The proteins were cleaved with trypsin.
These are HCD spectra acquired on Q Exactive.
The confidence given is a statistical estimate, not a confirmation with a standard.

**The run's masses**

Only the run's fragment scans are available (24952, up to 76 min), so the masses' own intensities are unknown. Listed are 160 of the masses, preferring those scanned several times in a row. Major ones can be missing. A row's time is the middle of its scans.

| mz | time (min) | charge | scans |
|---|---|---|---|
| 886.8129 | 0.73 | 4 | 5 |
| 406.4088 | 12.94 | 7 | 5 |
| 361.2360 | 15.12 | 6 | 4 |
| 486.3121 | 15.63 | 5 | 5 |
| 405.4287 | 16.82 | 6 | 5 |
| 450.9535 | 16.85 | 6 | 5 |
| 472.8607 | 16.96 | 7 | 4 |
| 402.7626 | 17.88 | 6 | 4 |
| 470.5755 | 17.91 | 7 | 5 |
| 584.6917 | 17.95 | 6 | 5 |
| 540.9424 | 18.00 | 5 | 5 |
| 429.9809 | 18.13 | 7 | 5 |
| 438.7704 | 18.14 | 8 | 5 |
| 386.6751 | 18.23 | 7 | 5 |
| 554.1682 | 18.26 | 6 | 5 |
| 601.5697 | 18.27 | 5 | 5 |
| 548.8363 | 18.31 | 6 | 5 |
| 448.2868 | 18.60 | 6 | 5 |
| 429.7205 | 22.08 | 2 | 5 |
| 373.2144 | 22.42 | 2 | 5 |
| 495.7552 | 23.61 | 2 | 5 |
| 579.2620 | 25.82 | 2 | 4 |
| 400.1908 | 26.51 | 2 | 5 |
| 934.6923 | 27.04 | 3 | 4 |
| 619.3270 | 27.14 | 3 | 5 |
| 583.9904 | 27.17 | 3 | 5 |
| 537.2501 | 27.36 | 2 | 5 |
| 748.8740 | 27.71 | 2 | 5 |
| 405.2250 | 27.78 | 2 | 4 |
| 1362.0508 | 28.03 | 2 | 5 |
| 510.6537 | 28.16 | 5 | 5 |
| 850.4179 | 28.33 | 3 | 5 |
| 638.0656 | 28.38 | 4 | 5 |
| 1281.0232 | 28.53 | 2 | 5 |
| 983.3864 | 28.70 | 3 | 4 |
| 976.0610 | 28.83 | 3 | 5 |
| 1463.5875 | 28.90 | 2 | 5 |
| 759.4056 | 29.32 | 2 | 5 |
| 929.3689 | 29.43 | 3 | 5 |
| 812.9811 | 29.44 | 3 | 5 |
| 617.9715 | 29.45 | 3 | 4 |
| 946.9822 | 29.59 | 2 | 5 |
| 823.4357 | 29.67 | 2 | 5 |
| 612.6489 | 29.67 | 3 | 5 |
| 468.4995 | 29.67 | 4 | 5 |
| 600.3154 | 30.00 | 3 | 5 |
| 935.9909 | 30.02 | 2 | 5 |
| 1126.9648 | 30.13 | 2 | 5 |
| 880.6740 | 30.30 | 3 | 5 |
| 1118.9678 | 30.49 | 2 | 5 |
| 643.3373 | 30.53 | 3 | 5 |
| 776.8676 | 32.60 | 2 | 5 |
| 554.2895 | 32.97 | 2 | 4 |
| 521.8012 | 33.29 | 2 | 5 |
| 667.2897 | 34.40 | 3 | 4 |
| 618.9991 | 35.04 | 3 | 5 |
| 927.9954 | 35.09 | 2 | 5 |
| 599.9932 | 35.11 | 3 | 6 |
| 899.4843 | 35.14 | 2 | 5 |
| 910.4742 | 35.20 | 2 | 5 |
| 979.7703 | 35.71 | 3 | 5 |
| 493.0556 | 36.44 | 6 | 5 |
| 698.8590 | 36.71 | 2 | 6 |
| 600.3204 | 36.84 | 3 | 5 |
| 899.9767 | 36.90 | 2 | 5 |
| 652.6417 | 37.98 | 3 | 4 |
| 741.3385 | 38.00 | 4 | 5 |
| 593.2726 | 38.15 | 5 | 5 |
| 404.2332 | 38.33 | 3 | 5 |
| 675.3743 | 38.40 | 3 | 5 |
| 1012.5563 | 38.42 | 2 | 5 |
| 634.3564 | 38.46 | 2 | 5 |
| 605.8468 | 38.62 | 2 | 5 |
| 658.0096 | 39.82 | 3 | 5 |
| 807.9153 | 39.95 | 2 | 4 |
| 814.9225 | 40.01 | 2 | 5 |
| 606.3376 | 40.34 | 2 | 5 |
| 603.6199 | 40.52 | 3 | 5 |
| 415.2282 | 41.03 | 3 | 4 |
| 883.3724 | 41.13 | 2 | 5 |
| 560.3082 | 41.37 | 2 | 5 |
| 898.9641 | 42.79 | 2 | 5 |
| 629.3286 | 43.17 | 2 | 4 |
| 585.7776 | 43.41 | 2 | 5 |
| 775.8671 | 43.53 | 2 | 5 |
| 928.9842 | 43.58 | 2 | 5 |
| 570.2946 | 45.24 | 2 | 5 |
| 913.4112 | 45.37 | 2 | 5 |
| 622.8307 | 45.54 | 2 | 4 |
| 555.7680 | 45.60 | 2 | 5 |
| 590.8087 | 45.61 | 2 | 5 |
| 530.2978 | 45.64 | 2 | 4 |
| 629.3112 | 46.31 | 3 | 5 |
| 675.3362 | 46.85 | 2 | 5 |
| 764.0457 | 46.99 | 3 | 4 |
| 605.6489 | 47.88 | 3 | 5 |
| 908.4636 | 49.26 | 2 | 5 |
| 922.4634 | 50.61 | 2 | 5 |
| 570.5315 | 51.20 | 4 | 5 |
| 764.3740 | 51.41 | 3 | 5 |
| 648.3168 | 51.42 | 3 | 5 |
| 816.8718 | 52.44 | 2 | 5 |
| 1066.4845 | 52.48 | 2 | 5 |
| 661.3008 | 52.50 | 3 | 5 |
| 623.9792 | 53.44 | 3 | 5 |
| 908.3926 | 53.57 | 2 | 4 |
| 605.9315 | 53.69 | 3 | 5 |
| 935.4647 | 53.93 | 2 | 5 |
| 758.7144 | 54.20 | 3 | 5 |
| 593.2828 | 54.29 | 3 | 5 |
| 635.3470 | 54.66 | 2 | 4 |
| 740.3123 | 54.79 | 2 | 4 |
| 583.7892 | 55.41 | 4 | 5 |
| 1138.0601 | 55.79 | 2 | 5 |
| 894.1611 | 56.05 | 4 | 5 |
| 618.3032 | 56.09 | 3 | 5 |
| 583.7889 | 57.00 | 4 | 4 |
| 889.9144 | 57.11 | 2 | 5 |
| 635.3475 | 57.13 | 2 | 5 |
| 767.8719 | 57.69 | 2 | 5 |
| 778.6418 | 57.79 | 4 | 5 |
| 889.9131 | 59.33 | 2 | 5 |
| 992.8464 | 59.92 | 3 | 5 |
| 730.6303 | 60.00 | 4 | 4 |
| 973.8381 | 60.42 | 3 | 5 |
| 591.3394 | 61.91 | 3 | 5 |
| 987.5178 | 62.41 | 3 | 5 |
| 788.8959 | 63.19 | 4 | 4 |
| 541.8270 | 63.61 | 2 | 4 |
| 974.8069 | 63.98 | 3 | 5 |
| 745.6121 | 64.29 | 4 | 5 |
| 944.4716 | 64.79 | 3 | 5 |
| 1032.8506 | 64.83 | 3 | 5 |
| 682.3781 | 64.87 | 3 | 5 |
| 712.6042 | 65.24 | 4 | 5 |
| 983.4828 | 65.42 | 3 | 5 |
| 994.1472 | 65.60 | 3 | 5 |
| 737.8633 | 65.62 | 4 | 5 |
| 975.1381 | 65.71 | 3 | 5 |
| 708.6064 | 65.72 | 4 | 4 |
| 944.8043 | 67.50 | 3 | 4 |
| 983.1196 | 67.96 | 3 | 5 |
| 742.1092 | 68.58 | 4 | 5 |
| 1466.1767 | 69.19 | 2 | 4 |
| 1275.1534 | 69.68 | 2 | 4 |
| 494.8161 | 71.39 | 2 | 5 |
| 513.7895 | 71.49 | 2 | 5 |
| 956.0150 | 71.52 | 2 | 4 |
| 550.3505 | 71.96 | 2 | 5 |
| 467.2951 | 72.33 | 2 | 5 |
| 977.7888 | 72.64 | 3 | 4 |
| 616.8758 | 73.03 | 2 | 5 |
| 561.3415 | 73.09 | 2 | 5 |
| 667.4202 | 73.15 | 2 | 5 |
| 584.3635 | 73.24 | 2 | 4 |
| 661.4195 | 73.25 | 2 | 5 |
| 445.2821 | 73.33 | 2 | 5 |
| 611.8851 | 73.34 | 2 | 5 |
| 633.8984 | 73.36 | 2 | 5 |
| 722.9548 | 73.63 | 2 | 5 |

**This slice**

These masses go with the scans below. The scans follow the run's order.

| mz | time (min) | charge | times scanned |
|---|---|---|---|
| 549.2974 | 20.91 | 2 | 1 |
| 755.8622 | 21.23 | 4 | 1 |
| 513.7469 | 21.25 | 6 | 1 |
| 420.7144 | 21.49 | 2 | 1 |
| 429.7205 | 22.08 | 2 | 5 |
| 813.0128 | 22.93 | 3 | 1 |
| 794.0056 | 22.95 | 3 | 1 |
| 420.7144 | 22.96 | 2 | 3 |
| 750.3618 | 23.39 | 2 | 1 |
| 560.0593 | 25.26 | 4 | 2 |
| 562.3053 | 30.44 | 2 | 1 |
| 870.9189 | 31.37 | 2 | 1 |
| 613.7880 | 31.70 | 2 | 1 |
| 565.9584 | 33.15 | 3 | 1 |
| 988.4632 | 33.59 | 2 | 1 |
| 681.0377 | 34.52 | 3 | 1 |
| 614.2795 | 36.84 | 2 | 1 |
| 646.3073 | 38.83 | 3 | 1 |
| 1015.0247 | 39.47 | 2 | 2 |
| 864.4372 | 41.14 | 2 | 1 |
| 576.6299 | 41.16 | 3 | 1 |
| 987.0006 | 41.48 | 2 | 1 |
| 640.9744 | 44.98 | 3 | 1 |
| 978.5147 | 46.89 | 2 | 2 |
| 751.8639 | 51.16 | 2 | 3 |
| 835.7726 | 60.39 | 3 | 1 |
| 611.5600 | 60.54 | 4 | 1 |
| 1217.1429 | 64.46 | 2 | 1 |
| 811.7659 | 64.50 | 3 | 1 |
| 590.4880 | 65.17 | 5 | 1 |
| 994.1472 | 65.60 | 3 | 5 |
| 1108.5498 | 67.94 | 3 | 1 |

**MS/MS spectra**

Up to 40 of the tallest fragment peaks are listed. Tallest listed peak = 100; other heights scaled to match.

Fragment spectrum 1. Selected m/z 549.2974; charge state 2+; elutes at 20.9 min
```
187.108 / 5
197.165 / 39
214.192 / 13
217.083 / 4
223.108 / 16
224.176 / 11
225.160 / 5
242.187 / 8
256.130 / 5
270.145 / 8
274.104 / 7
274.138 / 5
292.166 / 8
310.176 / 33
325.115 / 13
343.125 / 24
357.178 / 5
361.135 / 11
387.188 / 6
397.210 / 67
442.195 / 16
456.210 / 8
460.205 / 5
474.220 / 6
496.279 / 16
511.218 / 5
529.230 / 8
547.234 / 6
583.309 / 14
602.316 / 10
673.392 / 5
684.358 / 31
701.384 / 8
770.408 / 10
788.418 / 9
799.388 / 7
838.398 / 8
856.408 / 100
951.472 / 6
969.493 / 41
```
Explained peaks:
mz,ion
310.18,y2
397.21,y3
496.28,y4
583.31,y5
684.36,y6
799.39,y7
856.41,y8
969.49,y9
242.19,b2
602.32,b6
701.38,b7
788.42,b8
292.17,y2-H2O
838.40,y8-H2O
224.18,b2-H2O
225.16,b2-NH3
770.41,b8-H2O
214.19,a2
673.39,a7
187.11,internal SV
217.08,internal DT
256.13,internal SVS-H2O
274.10,internal GDT
274.14,internal SVS
361.14,internal GDTS
387.19,internal IGDT
Ranked matches:
  KIGDTSVSYK	0.99

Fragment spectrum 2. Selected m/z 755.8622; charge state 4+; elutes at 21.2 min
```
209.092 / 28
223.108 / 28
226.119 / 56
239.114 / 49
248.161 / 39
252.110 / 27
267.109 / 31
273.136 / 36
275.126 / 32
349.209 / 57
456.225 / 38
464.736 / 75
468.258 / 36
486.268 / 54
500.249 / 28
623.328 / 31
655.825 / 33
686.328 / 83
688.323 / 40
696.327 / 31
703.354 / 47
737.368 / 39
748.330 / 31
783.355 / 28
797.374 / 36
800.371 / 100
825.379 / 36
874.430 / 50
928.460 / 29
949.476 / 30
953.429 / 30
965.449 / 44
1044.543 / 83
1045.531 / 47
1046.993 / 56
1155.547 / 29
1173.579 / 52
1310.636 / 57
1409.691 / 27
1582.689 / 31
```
Explained peaks:
mz,ion
248.16,y2
349.21,y3
486.27,y4
623.33,y5
737.37,y6
874.43,y7
1044.54,y9
1173.58,y10
1310.64,y11
655.83,y11²⁺
1409.69,y12
1046.99,y18²⁺
928.46,b7
464.74,b7²⁺
468.26,y4-H2O
226.12,b2-NH3
456.23,b7-NH3²⁺
239.11,internal HT
252.11,internal HN
267.11,internal HE
275.13,internal HH
500.25,internal VERN(deam)
Ranked matches:
  KNWVERN(deam)SYSC(cam)SVVHEGLHNHHTTK	0.45
  KNWVER(cit)NSYSC(cam)SVVHEGLHNHHTTK	0.35
  KN(deam)WVERNSYSC(cam)SVVHEGLHNHHTTK	0.05

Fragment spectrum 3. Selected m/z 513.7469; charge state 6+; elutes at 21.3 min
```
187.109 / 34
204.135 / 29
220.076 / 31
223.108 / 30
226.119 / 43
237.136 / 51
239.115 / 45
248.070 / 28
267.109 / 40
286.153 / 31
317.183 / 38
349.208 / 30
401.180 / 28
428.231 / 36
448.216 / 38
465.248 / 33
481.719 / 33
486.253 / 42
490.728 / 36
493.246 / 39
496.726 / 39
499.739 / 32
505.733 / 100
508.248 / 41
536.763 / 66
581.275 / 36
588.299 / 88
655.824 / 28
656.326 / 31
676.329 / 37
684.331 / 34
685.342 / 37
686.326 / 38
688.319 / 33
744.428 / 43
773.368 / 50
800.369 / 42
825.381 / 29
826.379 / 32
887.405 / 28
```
Explained peaks:
mz,ion
349.21,y3
655.82,y11²⁺
493.25,b7²⁺
536.76,b8²⁺
656.33,y11²⁺ iso1
Ranked matches:
  K(cm)NWVERNSYSC(cam)SVVHEGLHNHHTTK	0.35

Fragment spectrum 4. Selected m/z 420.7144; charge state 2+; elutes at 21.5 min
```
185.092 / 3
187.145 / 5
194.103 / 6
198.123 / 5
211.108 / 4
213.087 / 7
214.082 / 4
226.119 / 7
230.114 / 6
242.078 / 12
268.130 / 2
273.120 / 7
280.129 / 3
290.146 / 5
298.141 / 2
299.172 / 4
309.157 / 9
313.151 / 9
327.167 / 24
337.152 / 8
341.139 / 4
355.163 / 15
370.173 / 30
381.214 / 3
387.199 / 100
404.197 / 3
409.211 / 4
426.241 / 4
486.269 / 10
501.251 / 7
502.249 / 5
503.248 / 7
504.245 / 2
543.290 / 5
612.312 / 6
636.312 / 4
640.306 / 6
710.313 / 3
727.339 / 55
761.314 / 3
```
Explained peaks:
mz,ion
290.15,y2
387.20,y3
486.27,y4
543.29,y5
727.34,y7
211.11,b2
298.14,b3
355.16,b4
273.12,y2-NH3
370.17,y3-NH3
612.31,y6-H2O
710.31,y7-NH3
280.13,b3-H2O
337.15,b4-H2O
327.17,a4
185.09,internal PD-CO
213.09,internal PD
242.08,internal D(-h2o)SG
Ranked matches:
  LD(-h2o)SGVPDR	0.75
  LDS(-h2o)GVPDR	0.15

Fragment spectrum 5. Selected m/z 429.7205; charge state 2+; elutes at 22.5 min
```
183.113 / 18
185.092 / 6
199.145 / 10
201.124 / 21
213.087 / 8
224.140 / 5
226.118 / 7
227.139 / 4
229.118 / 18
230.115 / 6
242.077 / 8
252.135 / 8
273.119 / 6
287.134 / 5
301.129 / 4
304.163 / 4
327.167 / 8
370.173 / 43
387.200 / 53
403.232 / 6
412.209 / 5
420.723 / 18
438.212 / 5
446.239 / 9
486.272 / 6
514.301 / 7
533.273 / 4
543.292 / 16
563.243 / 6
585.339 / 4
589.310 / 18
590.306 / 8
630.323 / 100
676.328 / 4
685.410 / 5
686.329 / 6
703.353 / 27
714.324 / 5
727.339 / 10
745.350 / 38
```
Explained peaks:
mz,ion
387.20,y3
486.27,y4
543.29,y5
630.32,y6
745.35,y7
229.12,b2
273.12,y2-NH3
370.17,y3-NH3
727.34,y7-H2O
201.12,a2
185.09,internal PD-CO
213.09,internal PD
Ranked matches:
  LDSGVPDR	0.99

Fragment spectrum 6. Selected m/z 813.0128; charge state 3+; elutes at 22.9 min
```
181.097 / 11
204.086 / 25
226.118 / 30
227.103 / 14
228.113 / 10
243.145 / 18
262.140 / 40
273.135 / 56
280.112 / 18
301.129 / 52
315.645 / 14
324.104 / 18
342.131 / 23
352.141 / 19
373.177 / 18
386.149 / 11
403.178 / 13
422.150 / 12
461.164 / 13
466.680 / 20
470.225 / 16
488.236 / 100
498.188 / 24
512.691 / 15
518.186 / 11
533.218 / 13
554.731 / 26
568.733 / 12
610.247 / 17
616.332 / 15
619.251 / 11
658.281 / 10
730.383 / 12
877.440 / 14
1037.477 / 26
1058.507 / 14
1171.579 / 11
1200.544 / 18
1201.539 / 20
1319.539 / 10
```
Explained peaks:
mz,ion
262.14,y2
488.24,y4
616.33,y5
730.38,y6
877.44,y7
1037.48,y8
1200.54,y9
301.13,b2
461.16,b3
518.19,b4
568.73,b8²⁺
619.25,b9²⁺
373.18,y3-H2O
470.23,y4-H2O
610.25,b9-H2O²⁺
273.14,a2
227.10,internal PE
243.15,internal GK(cam)
324.10,internal YC(cam)
342.13,internal PED
403.18,internal C(cam)GK(cam)
422.15,internal C(cam)FN
1201.54,y9 iso1
Ranked matches:
  HYC(cam)GK(cam)C(cam)C(cam)LTYC(cam)FNKPEDK	0.70

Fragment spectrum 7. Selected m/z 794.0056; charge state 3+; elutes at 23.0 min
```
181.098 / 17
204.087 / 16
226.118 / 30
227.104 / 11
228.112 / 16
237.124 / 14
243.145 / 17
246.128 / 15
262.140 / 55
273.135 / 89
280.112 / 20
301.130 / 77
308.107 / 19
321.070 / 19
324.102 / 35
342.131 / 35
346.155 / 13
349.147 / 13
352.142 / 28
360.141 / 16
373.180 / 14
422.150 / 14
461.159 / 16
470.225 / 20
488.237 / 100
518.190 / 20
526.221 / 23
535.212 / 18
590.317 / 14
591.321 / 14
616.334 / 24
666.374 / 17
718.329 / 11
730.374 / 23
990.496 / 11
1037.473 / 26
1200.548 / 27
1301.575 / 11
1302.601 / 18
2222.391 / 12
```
Explained peaks:
mz,ion
262.14,y2
488.24,y4
616.33,y5
730.37,y6
1037.47,y8
1200.55,y9
1301.58,y10
301.13,b2
461.16,b3
518.19,b4
470.23,y4-H2O
273.14,a2
227.10,internal PE
243.15,internal NK
280.11,internal C(cam)F-CO
308.11,internal C(cam)F
321.07,internal C(cam)C(cam)
324.10,internal YC(cam)
342.13,internal PED
346.16,internal C(cam)GK
422.15,internal C(cam)FN
Ranked matches:
  HYC(cam)GKC(cam)C(cam)LTYC(cam)FNKPEDK	0.99

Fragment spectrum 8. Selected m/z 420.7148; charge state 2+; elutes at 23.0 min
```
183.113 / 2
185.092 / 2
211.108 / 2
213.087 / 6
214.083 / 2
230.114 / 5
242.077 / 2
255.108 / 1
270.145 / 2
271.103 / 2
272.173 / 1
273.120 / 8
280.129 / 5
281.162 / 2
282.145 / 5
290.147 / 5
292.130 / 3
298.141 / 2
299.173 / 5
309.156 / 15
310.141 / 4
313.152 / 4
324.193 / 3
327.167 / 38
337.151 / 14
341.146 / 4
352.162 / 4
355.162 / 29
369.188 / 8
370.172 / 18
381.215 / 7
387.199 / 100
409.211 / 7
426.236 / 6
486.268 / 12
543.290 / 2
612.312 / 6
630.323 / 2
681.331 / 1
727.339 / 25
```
Relative to scan 5, this peptide measures about 18.01 Da lighter. Recurring here: that scan's y3, y4, y5 and y6. Shifted by that mass: that scan's b2 to 211.11, y7 to 727.34.
Explained peaks:
mz,ion
290.15,y2
387.20,y3
486.27,y4
543.29,y5
630.32,y6
727.34,y7
211.11,b2
298.14,b3
355.16,b4
273.12,y2-NH3
369.19,y3-H2O
370.17,y3-NH3
612.31,y6-H2O
280.13,b3-H2O
337.15,b4-H2O
183.11,a2
270.15,a3
327.17,a4
185.09,internal PD-CO
213.09,internal PD
242.08,internal D(-h2o)SG
341.15,internal D(-h2o)SGV
Ranked matches:
  LD(-h2o)SGVPDR	0.90

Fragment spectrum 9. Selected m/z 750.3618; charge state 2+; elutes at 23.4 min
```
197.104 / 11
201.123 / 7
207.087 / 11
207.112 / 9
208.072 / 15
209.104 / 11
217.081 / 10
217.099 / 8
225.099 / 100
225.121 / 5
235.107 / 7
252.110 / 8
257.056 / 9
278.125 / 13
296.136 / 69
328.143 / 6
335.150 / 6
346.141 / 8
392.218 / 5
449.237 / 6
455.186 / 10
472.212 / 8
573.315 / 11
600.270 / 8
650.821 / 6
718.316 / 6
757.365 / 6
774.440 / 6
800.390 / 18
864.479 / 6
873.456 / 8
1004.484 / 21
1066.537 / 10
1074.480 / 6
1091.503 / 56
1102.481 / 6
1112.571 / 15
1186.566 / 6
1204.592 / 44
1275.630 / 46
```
Explained peaks:
mz,ion
335.15,y2
472.21,y3
600.27,y4
800.39,y6
1004.48,y8
1091.50,y9
1204.59,y10
1275.63,y11
225.10,b2
296.14,b3
455.19,y3-NH3
1074.48,y9-NH3
207.09,b2-H2O
278.13,b3-H2O
197.10,a2
201.12,internal LS
207.11,internal FS-CO
209.10,internal HA
217.10,internal FS-H2O
235.11,internal FS
Ranked matches:
  SHALSGFSLQHC(cam)R	0.99

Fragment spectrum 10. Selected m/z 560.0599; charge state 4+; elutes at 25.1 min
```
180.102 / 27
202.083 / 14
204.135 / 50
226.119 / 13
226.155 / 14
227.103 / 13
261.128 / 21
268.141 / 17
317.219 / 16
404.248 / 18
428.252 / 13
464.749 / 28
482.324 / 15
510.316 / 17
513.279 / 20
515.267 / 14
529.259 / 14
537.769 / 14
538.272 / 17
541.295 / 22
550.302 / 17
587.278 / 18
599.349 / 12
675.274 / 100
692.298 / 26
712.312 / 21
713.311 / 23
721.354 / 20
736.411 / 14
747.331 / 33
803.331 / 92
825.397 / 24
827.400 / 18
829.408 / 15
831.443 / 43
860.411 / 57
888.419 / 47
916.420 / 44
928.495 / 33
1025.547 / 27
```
Explained peaks:
mz,ion
831.44,y7
928.50,y8
464.75,y8²⁺
1025.55,y9
513.28,y9²⁺
510.32,b5
736.41,b7
550.30,b10²⁺
541.30,b10-H2O²⁺
482.32,a5
Ranked matches:
  GRPKAPQ(deam)VYTIPPPKEQMAK	0.85

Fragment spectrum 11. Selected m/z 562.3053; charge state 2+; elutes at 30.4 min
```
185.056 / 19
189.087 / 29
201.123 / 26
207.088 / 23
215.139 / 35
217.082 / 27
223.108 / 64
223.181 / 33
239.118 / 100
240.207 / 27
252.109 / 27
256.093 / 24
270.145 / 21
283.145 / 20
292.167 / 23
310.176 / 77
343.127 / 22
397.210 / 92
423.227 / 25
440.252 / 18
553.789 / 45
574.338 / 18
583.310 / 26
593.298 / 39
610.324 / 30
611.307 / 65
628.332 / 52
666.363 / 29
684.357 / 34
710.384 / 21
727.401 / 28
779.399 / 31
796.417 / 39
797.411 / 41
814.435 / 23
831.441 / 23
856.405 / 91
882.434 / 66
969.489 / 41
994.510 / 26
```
Relative to scan 1, this peptide measures about 26.02 Da heavier. The peaks in common include that scan's y2, y3, y5, y6, y8 and y9. Moved by the same mass: that scan's b6 to 628.33, b7 to 727.40, b8 to 814.44.
Explained peaks:
mz,ion
310.18,y2
397.21,y3
583.31,y5
684.36,y6
856.41,y8
969.49,y9
440.25,b4
628.33,b6
727.40,b7
814.44,b8
292.17,y2-H2O
423.23,b4-NH3
610.32,b6-H2O
611.31,b6-NH3
796.42,b8-H2O
797.41,b8-NH3
240.21,a2
553.79,precursor-NH3²⁺
189.09,internal TS
217.08,internal DT
Ranked matches:
  (+26)-KIGDTSVSYK	0.90

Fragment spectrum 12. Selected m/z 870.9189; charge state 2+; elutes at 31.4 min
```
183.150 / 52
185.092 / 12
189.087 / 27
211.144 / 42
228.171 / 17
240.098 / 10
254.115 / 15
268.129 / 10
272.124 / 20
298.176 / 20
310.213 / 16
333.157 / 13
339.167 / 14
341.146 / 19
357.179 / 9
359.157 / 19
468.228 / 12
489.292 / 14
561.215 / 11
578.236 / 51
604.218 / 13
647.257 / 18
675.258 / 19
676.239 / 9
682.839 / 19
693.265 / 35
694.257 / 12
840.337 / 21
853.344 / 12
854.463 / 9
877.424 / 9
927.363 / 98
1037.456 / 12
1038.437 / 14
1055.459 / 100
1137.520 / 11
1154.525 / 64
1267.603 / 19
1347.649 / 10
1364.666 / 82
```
Explained peaks:
mz,ion
578.24,y4
693.27,y5
840.34,y6
927.36,y7
1055.46,y8
1154.53,y9
1267.60,y10
1364.67,y11
682.84,y11²⁺
189.09,b2
561.22,y4-NH3
675.26,y5-H2O
676.24,y5-NH3
1037.46,y8-H2O
1038.44,y8-NH3
1347.65,y11-NH3
272.12,b3-H2O
359.16,b4-H2O
183.15,internal PI-CO
185.09,internal SP
211.14,internal PI
228.17,internal VK
298.18,internal SPI
310.21,internal PIV
Ranked matches:
  TSTSPIVKSFN(deam)RNEC(cam)	0.95

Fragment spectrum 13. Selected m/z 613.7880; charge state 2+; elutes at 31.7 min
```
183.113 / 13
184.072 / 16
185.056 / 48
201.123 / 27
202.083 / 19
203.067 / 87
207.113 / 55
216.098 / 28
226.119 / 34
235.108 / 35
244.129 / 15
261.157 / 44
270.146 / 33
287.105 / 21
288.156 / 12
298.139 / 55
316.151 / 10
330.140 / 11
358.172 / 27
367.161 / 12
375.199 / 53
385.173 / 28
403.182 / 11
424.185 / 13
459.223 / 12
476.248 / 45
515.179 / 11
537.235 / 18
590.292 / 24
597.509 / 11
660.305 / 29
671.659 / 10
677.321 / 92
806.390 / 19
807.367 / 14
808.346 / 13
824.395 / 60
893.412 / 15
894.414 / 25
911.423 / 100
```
Explained peaks:
mz,ion
261.16,y2
375.20,y3
476.25,y4
590.29,y5
677.32,y6
824.40,y7
911.42,y8
203.07,b2
316.15,b3
403.18,b4
244.13,y2-NH3
358.17,y3-NH3
459.22,y4-NH3
660.31,y6-NH3
806.39,y7-H2O
807.37,y7-NH3
893.41,y8-H2O
185.06,b2-H2O
298.14,b3-H2O
385.17,b4-H2O
288.16,a3
183.11,internal SL-H2O
184.07,internal SN-H2O
201.12,internal SL
202.08,internal SN
207.11,internal SF-CO
216.10,internal NT
235.11,internal SF
330.14,internal NTN
Ranked matches:
  DSLSFSNTNNK	0.99

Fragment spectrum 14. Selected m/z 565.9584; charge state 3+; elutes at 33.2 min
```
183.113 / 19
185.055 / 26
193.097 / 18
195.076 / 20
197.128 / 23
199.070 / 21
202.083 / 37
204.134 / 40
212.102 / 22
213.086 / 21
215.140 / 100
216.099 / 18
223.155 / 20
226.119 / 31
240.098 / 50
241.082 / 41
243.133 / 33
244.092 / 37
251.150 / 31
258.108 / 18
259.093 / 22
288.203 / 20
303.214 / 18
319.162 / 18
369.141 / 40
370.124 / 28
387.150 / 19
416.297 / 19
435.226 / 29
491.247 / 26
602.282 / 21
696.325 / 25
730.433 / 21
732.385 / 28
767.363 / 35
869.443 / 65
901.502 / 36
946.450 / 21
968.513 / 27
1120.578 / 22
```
Explained peaks:
mz,ion
204.13,y1
319.16,y2
491.25,y4
732.39,y6
869.44,y7
435.23,y7²⁺
968.51,y8
243.13,b2
602.28,y5-NH3
946.45,b8-H2O
215.14,a2
369.14,internal EQE-H2O
387.15,internal EQE
Ranked matches:
  LEQEEVVHLQATDK(cam)	0.25
  LEQEEVVHLQATD(cam)K	0.15

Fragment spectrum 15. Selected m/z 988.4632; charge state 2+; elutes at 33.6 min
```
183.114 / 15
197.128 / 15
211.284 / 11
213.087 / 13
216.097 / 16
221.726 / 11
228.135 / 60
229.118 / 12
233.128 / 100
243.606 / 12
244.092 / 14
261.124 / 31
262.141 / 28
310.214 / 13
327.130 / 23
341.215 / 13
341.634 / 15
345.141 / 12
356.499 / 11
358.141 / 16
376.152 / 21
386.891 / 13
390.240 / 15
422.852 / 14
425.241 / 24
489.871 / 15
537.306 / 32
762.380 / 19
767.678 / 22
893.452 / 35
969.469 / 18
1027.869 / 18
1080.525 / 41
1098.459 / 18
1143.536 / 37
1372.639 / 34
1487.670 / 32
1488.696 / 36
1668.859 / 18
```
Explained peaks:
mz,ion
262.14,y2
390.24,y3
537.31,y4
893.45,y7
1143.54,y9
1372.64,y12
1487.67,y13
228.14,b2
762.38,y6-NH3
244.09,internal N(deam)GA
345.14,internal N(deam)GAT
376.15,internal PYN(deam)
Ranked matches:
  INPYN(deam)GATSYNQNFKDK picked at isotope +1	0.85

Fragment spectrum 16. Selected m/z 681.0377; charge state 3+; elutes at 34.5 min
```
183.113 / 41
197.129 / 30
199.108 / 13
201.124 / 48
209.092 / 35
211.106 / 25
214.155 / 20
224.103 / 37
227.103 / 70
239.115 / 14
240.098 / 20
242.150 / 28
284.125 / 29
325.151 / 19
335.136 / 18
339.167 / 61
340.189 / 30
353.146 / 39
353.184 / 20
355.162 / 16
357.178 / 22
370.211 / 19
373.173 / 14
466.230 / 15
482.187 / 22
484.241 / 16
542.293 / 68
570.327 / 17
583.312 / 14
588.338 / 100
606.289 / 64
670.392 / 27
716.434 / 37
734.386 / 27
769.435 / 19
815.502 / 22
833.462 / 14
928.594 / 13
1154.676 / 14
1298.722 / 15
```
Explained peaks: no assignments
Ranked matches: none found

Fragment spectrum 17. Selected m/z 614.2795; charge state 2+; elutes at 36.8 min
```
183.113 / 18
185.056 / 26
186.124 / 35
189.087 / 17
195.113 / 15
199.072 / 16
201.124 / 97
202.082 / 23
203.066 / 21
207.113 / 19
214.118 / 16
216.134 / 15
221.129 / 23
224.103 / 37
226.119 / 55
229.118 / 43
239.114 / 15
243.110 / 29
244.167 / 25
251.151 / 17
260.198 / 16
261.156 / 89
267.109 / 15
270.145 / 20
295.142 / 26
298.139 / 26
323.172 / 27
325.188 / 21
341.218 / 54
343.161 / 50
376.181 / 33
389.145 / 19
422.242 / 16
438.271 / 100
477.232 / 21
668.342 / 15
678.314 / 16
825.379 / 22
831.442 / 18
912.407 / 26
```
Relative to scan 13, this peptide measures about 0.98 Da heavier. The peaks in common include scan 13's b2 and y2. Shifted by that mass: scan 13's y3 to 376.18, y4 to 477.23, y6 to 678.31, y7 to 825.38, y8 to 912.41.
Explained peaks:
mz,ion
261.16,y2
376.18,y3
477.23,y4
678.31,y6
825.38,y7
912.41,y8
203.07,b2
185.06,b2-H2O
298.14,b3-H2O
Ranked matches:
  DSLSFSNTN(deam)NK	0.85
  DSLSFSNTNN(deam)K	0.10

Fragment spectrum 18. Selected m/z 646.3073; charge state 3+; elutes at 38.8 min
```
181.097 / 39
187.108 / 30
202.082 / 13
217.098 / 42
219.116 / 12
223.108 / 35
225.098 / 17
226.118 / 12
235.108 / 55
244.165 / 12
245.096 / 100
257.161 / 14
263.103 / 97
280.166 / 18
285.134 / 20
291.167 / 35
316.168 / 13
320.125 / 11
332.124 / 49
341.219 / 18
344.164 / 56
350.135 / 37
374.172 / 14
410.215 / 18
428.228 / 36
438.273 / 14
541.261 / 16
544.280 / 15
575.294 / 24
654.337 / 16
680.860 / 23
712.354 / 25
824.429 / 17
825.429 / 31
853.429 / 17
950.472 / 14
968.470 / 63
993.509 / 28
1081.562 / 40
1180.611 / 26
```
Explained peaks:
mz,ion
291.17,y3
428.23,y4
575.29,y5
712.35,y6
968.47,y9
1081.56,y10
1180.61,y11
263.10,b2
350.14,b3
187.11,y2-NH3
410.22,y4-H2O
950.47,y9-H2O
245.10,b2-H2O
332.12,b3-H2O
235.11,a2
225.10,internal HS
285.13,internal HF
341.22,internal VLGA
344.16,internal PM(ox)V
Ranked matches:
  FDSYPM(ox)VLGAQHFHSGK	0.99

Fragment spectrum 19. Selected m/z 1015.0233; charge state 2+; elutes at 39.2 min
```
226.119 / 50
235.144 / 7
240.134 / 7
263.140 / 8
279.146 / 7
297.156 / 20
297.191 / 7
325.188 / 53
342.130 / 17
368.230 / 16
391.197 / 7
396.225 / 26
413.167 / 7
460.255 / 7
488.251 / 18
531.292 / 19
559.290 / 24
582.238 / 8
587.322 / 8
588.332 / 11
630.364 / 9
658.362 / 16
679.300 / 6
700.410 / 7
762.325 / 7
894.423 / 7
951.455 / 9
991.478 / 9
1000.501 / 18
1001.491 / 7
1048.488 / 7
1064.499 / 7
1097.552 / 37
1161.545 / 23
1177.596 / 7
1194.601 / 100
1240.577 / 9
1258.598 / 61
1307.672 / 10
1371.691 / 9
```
Explained peaks:
mz,ion
1064.50,y8
1161.55,y9
1258.60,y10
1371.69,y11
297.16,b3
396.23,b4
559.29,b5
658.36,b6
1000.50,y8-CH4SO
1097.55,y9-CH4SO
1194.60,y10-CH4SO
1240.58,y10-H2O
279.15,b3-H2O
368.23,a4
531.29,a5
630.36,a6
325.19,internal PQV
391.20,internal QVY
488.25,internal PQVY
587.32,internal PQVYV
679.30,internal PPPEEE
700.41,internal PQVYVL
Ranked matches:
  APQVYVLPPPEEEM(ox)TK(cam)K	0.25

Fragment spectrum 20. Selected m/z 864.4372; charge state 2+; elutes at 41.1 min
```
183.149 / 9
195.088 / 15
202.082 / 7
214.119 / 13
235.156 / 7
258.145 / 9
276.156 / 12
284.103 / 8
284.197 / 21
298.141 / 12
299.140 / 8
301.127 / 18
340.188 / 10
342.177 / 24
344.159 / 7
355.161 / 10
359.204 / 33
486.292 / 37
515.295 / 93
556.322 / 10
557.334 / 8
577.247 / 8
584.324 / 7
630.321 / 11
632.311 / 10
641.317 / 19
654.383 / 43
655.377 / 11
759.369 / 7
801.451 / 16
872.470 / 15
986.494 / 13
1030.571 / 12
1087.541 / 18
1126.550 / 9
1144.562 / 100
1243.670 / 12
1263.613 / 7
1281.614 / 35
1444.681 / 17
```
Explained peaks:
mz,ion
359.20,y3
515.30,y5
630.32,y6
759.37,y7
986.49,y9
1087.54,y10
1144.56,y11
1281.61,y12
641.32,y12²⁺
1444.68,y13
284.20,b3
584.32,b5
342.18,y3-NH3
1126.55,y11-H2O
1263.61,y12-H2O
632.31,y12-H2O²⁺
556.32,a5
195.09,internal HG
Ranked matches:
  GLIYHGTNLEDGVPSR	0.99

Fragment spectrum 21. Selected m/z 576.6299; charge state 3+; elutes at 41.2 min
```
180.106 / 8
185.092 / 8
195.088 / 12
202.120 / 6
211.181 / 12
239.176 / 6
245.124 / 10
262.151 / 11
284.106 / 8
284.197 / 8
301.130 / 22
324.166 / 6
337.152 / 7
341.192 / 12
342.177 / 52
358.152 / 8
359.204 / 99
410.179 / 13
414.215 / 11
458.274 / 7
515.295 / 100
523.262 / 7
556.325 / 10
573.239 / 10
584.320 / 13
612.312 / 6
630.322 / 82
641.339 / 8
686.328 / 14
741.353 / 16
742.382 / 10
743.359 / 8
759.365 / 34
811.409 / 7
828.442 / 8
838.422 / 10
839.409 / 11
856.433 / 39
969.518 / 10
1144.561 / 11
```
The same neutral mass as scan 20, in a different charge state and at about the same time. The peaks in common include that scan's b3, b5, y3, y5, y6, y7 and y11.
Explained peaks:
mz,ion
262.15,y2
359.20,y3
180.11,y3²⁺
458.27,y4
515.30,y5
630.32,y6
759.37,y7
1144.56,y11
284.20,b3
584.32,b5
641.34,b6
856.43,b8
969.52,b9
245.12,y2-NH3
341.19,y3-H2O
342.18,y3-NH3
612.31,y6-H2O
741.35,y7-H2O
838.42,b8-H2O
839.41,b8-NH3
556.33,a5
828.44,a8
185.09,internal PS
195.09,internal HG
301.13,internal YH
358.15,internal YHG
410.18,internal HGTN
414.22,internal IYH
Ranked matches:
  GLIYHGTNLEDGVPSR	0.99

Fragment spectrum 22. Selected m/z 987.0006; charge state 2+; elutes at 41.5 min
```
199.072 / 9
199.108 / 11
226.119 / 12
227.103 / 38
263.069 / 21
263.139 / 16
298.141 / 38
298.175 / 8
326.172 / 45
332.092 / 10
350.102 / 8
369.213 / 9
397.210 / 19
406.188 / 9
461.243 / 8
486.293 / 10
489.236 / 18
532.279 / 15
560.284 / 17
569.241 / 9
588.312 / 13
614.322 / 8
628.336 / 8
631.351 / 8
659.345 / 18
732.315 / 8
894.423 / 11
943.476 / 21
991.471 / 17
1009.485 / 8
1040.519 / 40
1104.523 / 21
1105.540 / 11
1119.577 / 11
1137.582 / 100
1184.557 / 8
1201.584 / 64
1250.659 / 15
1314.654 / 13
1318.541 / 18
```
Explained peaks:
mz,ion
1104.52,y9
1201.58,y10
1314.65,y11
298.14,b3
397.21,b4
659.35,b6
943.48,y8-CH4SO
1137.58,y10-CH4SO
1184.56,y10-NH3
369.21,a4
631.35,a6
326.17,internal PQ(deam)V
489.24,internal PQ(deam)VY
Ranked matches:
  APQ(deam)VYVLPPPEEEM(ox)TKK	0.55
  APQ(deam)VYVLPP(ox)PEEEMTKK	0.25

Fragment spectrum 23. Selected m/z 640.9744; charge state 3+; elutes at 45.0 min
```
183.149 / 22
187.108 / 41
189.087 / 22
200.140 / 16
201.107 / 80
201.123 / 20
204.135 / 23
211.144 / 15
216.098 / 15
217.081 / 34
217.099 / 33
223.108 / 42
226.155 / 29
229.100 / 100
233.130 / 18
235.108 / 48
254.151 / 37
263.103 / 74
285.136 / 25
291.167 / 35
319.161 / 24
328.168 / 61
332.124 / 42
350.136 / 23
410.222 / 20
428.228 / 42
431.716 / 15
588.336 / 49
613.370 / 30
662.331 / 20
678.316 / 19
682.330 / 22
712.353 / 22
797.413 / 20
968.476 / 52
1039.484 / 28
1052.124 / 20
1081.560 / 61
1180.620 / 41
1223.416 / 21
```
Relative to scan 18, the neutral mass is about 16.00 Da lighter. The peaks in common include that scan's b2, b3, y3, y4, y6, y9, y10 and y11.
Explained peaks:
mz,ion
204.14,y2
291.17,y3
428.23,y4
712.35,y6
968.48,y9
1081.56,y10
1180.62,y11
263.10,b2
350.14,b3
187.11,y2-NH3
332.12,b3-H2O
235.11,a2
328.17,internal PMV
Ranked matches:
  FDSYPMVLGAQHFHSGK	0.99

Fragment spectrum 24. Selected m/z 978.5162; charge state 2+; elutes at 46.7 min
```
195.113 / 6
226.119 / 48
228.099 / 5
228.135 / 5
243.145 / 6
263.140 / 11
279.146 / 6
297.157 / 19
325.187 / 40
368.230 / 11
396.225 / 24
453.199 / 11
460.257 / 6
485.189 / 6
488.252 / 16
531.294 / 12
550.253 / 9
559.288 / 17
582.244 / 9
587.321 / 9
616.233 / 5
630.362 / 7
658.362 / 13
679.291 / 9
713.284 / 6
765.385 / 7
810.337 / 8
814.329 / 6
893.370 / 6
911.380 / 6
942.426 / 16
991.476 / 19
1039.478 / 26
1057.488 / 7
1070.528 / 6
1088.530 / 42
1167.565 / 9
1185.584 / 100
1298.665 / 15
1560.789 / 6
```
Explained peaks:
mz,ion
765.39,y6
991.48,y8
1088.53,y9
1185.58,y10
1298.67,y11
1560.79,y13
297.16,b3
396.23,b4
559.29,b5
658.36,b6
1070.53,y9-H2O
1167.57,y10-H2O
279.15,b3-H2O
368.23,a4
531.29,a5
630.36,a6
195.11,internal PP
226.12,internal PQ
228.14,internal QV
263.14,internal VY
325.19,internal PQV
453.20,internal PPEE
485.19,internal PEEE
488.25,internal PQVY
550.25,internal PPPEE
582.24,internal PPEEE
587.32,internal PQVYV
616.23,internal PEEEM
679.29,internal PPPEEE
713.28,internal PPEEEM
Ranked matches:
  APQVYVLPPPEEEMTKK	0.99

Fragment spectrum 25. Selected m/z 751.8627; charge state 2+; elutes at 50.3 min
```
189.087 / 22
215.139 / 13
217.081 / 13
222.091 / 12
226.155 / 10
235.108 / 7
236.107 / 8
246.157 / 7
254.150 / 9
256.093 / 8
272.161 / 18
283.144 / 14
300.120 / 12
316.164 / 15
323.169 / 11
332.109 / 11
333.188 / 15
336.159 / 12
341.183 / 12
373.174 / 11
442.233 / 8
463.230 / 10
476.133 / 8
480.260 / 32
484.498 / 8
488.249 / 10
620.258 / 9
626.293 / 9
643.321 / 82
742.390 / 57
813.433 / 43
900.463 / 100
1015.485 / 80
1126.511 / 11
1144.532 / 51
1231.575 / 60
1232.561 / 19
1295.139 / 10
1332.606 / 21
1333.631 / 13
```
Explained peaks:
mz,ion
246.16,y2
813.43,y7
900.46,y8
1015.49,y9
1144.53,y10
1231.58,y11
272.16,b3
488.25,b5
1126.51,y10-H2O
254.15,b3-H2O
341.18,b4-H2O
189.09,internal SQ(deam)-CO
217.08,internal SQ(deam)
332.11,internal SQ(deam)N(deam)
Ranked matches:
  LSASQ(deam)N(deam)SNNIEPAR	0.35
  LSAQ(deam)SN(deam)SNNIEPAR	0.05

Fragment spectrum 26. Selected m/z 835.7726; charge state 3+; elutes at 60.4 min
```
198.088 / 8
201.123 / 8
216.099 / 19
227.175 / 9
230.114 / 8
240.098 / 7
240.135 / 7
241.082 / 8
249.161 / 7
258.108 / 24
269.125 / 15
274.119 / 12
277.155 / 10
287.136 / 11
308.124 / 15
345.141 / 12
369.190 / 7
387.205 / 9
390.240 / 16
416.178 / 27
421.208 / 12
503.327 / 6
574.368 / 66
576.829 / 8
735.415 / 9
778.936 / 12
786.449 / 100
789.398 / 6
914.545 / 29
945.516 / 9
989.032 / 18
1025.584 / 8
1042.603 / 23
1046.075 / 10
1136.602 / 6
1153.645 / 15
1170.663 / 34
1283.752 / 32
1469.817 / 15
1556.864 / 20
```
Explained peaks:
mz,ion
574.37,y5
786.45,y7
914.55,y8
1042.60,y9
1170.66,y10
1283.75,y11
1469.82,y12
735.42,y12²⁺
1556.86,y13
778.94,y13²⁺
945.52,y16²⁺
989.03,y17²⁺
287.14,b3
416.18,b4
1025.58,y9-NH3
1153.65,y10-NH3
576.83,y10-H2O²⁺
269.13,b3-H2O
198.09,internal SQ-H2O
201.12,internal IS
216.10,internal SQ
230.11,internal QE-CO
240.10,internal QE-H2O
249.16,internal YL-CO
258.11,internal QE
274.12,internal SW
277.16,internal YL
308.12,internal SGY
345.14,internal SQE
369.19,internal LSW-H2O
387.21,internal LSW
421.21,internal ISGY
Ranked matches:
  ASQEISGYLSWLQQKPDGTIKR	0.99

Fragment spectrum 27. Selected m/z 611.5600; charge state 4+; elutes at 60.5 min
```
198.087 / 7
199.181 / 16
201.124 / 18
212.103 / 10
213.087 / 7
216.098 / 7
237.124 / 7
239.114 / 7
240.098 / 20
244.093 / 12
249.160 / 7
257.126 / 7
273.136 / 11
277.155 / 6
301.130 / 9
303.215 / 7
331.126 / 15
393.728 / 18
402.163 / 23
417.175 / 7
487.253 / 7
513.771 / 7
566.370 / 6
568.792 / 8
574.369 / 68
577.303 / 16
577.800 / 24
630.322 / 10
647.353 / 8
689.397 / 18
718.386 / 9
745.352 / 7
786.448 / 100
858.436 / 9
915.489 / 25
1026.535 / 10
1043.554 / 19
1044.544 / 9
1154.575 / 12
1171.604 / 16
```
Explained peaks:
mz,ion
303.22,y2
574.37,y5
689.40,y6
786.45,y7
393.73,y7²⁺
915.49,y8
1043.55,y9
1171.60,y10
402.16,b4
1154.58,y10-NH3
577.30,y10-H2O²⁺
577.80,y10-NH3²⁺
198.09,internal SQ-H2O
201.12,internal SL
213.09,internal PD
216.10,internal SQ
244.09,internal QD
257.13,internal QQ
273.14,internal NW-CO
301.13,internal NW
331.13,internal SQD
Ranked matches:
  ASQDIGSSLNWLQQEPDGTIKR	0.90

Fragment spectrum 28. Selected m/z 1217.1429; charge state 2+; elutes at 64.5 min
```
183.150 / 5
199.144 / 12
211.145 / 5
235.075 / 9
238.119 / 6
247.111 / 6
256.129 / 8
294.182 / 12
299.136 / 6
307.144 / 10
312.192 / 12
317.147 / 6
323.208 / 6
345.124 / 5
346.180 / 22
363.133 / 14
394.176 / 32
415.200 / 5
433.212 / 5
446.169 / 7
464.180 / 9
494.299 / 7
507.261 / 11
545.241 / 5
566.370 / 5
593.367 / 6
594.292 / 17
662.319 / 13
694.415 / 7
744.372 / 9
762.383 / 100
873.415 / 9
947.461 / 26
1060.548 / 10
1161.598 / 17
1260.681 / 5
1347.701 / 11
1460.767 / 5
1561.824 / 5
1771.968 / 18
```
Explained peaks:
mz,ion
307.14,y2
394.18,y3
507.26,y4
594.29,y5
762.38,y7
947.46,y9
1060.55,y10
1161.60,y11
1347.70,y13
1460.77,y14
1561.82,y15
1771.97,y17
744.37,y7-H2O
873.42,y8-NH3
183.15,internal PL-CO
211.15,internal PL
238.12,internal PAS-H2O
256.13,internal PAS
294.18,internal PLT-H2O
312.19,internal PLT
Ranked matches:
  IVMTQ(deam)SPLTLSVTIGQPASISC(cam)K picked at isotope +1	0.75
  IVMTQSPLTLSVTIGQPASISC(cam)K picked at isotope +2	0.15

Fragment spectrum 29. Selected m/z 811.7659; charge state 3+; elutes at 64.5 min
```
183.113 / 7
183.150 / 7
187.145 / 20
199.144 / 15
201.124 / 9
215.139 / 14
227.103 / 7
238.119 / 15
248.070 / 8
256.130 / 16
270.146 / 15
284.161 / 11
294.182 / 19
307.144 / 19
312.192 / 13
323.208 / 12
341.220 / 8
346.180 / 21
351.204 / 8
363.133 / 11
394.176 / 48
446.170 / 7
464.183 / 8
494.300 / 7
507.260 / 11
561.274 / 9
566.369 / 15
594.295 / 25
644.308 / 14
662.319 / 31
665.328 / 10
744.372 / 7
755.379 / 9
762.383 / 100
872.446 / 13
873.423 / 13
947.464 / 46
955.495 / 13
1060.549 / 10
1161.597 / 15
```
Explained peaks:
mz,ion
307.14,y2
394.18,y3
507.26,y4
594.30,y5
665.33,y6
762.38,y7
947.46,y9
1060.55,y10
1161.60,y11
744.37,y7-H2O
873.42,y8-NH3
183.11,internal LS-H2O
187.15,internal LT-CO
201.12,internal LS
215.14,internal LT
238.12,internal PAS-H2O
248.07,internal SC(cam)
256.13,internal PAS
294.18,internal PLT-H2O
312.19,internal PLT
Ranked matches:
  IVMTQ(deam)SPLTLSVTIGQPASISC(cam)K picked at isotope +1	0.80
  IVMTQSPLTLSVTIGQPASISC(cam)K picked at isotope +2	0.10

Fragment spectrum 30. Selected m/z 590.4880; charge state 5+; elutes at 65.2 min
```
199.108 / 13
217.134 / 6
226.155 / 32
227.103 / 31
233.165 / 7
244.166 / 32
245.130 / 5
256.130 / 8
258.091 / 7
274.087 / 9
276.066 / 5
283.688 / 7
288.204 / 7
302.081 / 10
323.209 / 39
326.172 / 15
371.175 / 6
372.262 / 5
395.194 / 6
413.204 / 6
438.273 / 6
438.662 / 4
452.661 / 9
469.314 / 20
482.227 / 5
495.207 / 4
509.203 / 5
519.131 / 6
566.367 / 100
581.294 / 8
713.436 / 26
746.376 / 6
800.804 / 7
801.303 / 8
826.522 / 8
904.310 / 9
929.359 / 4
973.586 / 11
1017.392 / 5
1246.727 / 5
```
Explained peaks:
mz,ion
244.17,y2
372.26,y3
469.31,y4
566.37,y5
283.69,y5²⁺
713.44,y6
826.52,y7
973.59,y8
1246.73,y11
302.08,b2
519.13,b4
904.31,b7
452.66,b7²⁺
1017.39,b8
509.20,b8²⁺
226.16,y2-H2O
274.09,a2
199.11,internal PE-CO
217.13,internal FP-CO
227.10,internal PE
245.13,internal FP
258.09,internal PC(cam)
323.21,internal PPK
326.17,internal VPE
371.18,internal PC(cam)I
413.20,internal PEVS
Ranked matches:
  (+26)-DC(cam)GC(cam)KPC(cam)IC(cam)TVPEVSSVFIFPPKPK	0.85

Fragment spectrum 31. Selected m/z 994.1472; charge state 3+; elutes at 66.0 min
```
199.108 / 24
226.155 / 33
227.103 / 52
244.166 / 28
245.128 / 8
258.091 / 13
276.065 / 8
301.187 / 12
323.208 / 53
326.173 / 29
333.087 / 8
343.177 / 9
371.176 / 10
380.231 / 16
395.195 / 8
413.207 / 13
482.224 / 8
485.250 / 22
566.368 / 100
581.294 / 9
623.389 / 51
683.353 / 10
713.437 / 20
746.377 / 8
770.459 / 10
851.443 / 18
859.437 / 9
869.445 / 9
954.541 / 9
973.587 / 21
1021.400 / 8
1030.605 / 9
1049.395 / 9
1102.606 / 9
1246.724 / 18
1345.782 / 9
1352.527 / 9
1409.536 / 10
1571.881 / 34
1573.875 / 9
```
Explained peaks:
mz,ion
244.17,y2
566.37,y5
713.44,y6
973.59,y8
1246.72,y11
1345.78,y12
1571.88,y14
276.07,b2
333.09,b3
1049.40,b8
1409.54,b11
226.16,y2-H2O
323.21,internal PPK
326.17,internal VPE
371.18,internal PC(cam)I
413.21,internal PEVS
Ranked matches:
  DC(cam)GC(cam)K(cm)PC(cam)IC(cam)TVPEVSSVFIFPPKPK	0.40

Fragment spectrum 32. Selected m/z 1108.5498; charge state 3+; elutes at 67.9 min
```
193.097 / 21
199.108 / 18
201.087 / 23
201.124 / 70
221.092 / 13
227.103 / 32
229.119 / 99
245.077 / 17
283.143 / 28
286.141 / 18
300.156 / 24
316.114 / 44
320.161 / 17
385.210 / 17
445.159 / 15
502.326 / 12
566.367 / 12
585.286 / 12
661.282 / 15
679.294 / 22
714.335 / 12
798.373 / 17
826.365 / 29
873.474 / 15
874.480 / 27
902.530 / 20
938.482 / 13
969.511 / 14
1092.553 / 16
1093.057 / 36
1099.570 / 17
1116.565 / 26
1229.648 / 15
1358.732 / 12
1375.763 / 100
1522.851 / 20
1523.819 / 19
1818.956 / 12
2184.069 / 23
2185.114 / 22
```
Explained peaks:
mz,ion
502.33,y4
902.53,y9
229.12,b2
300.16,b3
714.34,b7
2184.07,y20-NH3
1092.55,y20-NH3²⁺
201.12,a2
286.14,internal DLG
316.11,internal AED
320.16,internal GVY
385.21,internal DLGV
445.16,internal EAED
1093.06,y20-NH3²⁺ iso1
Ranked matches:
  VEAEDLGVYFC(cam)SQSTH(cam)VPPTFGGGTKLEIK	0.10
  VEAEDLGVYFC(cam)SQSTHVPPTFGGGTK(cam)LEIK	0.10
  VEAED(cam)LGVYFC(cam)SQSTHVPPTFGGGTKLEIK	0.05

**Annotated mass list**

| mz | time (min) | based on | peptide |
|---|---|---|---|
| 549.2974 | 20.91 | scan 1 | KIGDTSVSYK |
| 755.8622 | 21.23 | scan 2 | KNWVERN(deam)SYSC(cam)SVVHEGLHNHHTTK (site uncertain) |
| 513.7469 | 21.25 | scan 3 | K(cm)NWVERNSYSC(cam)SVVHEGLHNHHTTK (only a guess) |
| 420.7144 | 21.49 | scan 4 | LD(-h2o)SGVPDR (site uncertain) |
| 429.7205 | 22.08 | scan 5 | LDSGVPDR |
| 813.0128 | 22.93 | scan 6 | HYC(cam)GK(cam)C(cam)C(cam)LTYC(cam)FNKPEDK (uncertain) |
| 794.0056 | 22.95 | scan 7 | HYC(cam)GKC(cam)C(cam)LTYC(cam)FNKPEDK |
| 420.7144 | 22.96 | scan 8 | LD(-h2o)SGVPDR |
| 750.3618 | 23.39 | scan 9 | SHALSGFSLQHC(cam)R |
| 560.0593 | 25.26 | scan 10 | GRPKAPQ(deam)VYTIPPPKEQMAK |
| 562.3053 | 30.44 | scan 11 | (+26)-KIGDTSVSYK |
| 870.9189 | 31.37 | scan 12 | TSTSPIVKSFN(deam)RNEC(cam) |
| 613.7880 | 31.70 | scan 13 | DSLSFSNTNNK |
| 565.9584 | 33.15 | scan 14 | LEQEEVVHLQATDK(cam) (only a guess) |
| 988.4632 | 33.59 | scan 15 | INPYN(deam)GATSYNQNFKDK picked at isotope +1 |
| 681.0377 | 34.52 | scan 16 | unlabelled |
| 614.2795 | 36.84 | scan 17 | DSLSFSNTN(deam)NK (site uncertain) |
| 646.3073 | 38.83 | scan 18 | FDSYPM(ox)VLGAQHFHSGK |
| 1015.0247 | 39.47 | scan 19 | APQVYVLPPPEEEM(ox)TK(cam)K (only a guess) |
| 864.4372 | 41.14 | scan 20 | GLIYHGTNLEDGVPSR |
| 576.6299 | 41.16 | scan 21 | GLIYHGTNLEDGVPSR |
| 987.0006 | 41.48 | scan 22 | APQ(deam)VYVLPPPEEEM(ox)TKK (site uncertain) |
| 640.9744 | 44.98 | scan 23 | FDSYPMVLGAQHFHSGK |
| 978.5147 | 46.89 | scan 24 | APQVYVLPPPEEEMTKK |
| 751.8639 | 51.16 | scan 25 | LSASQ(deam)N(deam)SNNIEPAR (only a guess) |
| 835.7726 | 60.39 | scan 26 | ASQEISGYLSWLQQKPDGTIKR |
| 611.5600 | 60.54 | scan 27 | ASQDIGSSLNWLQQEPDGTIKR |
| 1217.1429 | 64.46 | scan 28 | IVMTQ(deam)SPLTLSVTIGQPASISC(cam)K picked at isotope +1 (uncertain) |
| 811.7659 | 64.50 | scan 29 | IVMTQ(deam)SPLTLSVTIGQPASISC(cam)K picked at isotope +1 (uncertain) |
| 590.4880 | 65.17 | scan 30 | (+26)-DC(cam)GC(cam)KPC(cam)IC(cam)TVPEVSSVFIFPPKPK |
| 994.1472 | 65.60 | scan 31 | DC(cam)GC(cam)K(cm)PC(cam)IC(cam)TVPEVSSVFIFPPKPK (only a guess) |
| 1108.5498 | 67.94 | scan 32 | VEAEDLGVYFC(cam)SQSTH(cam)VPPTFGGGTKLEIK (only a guess) |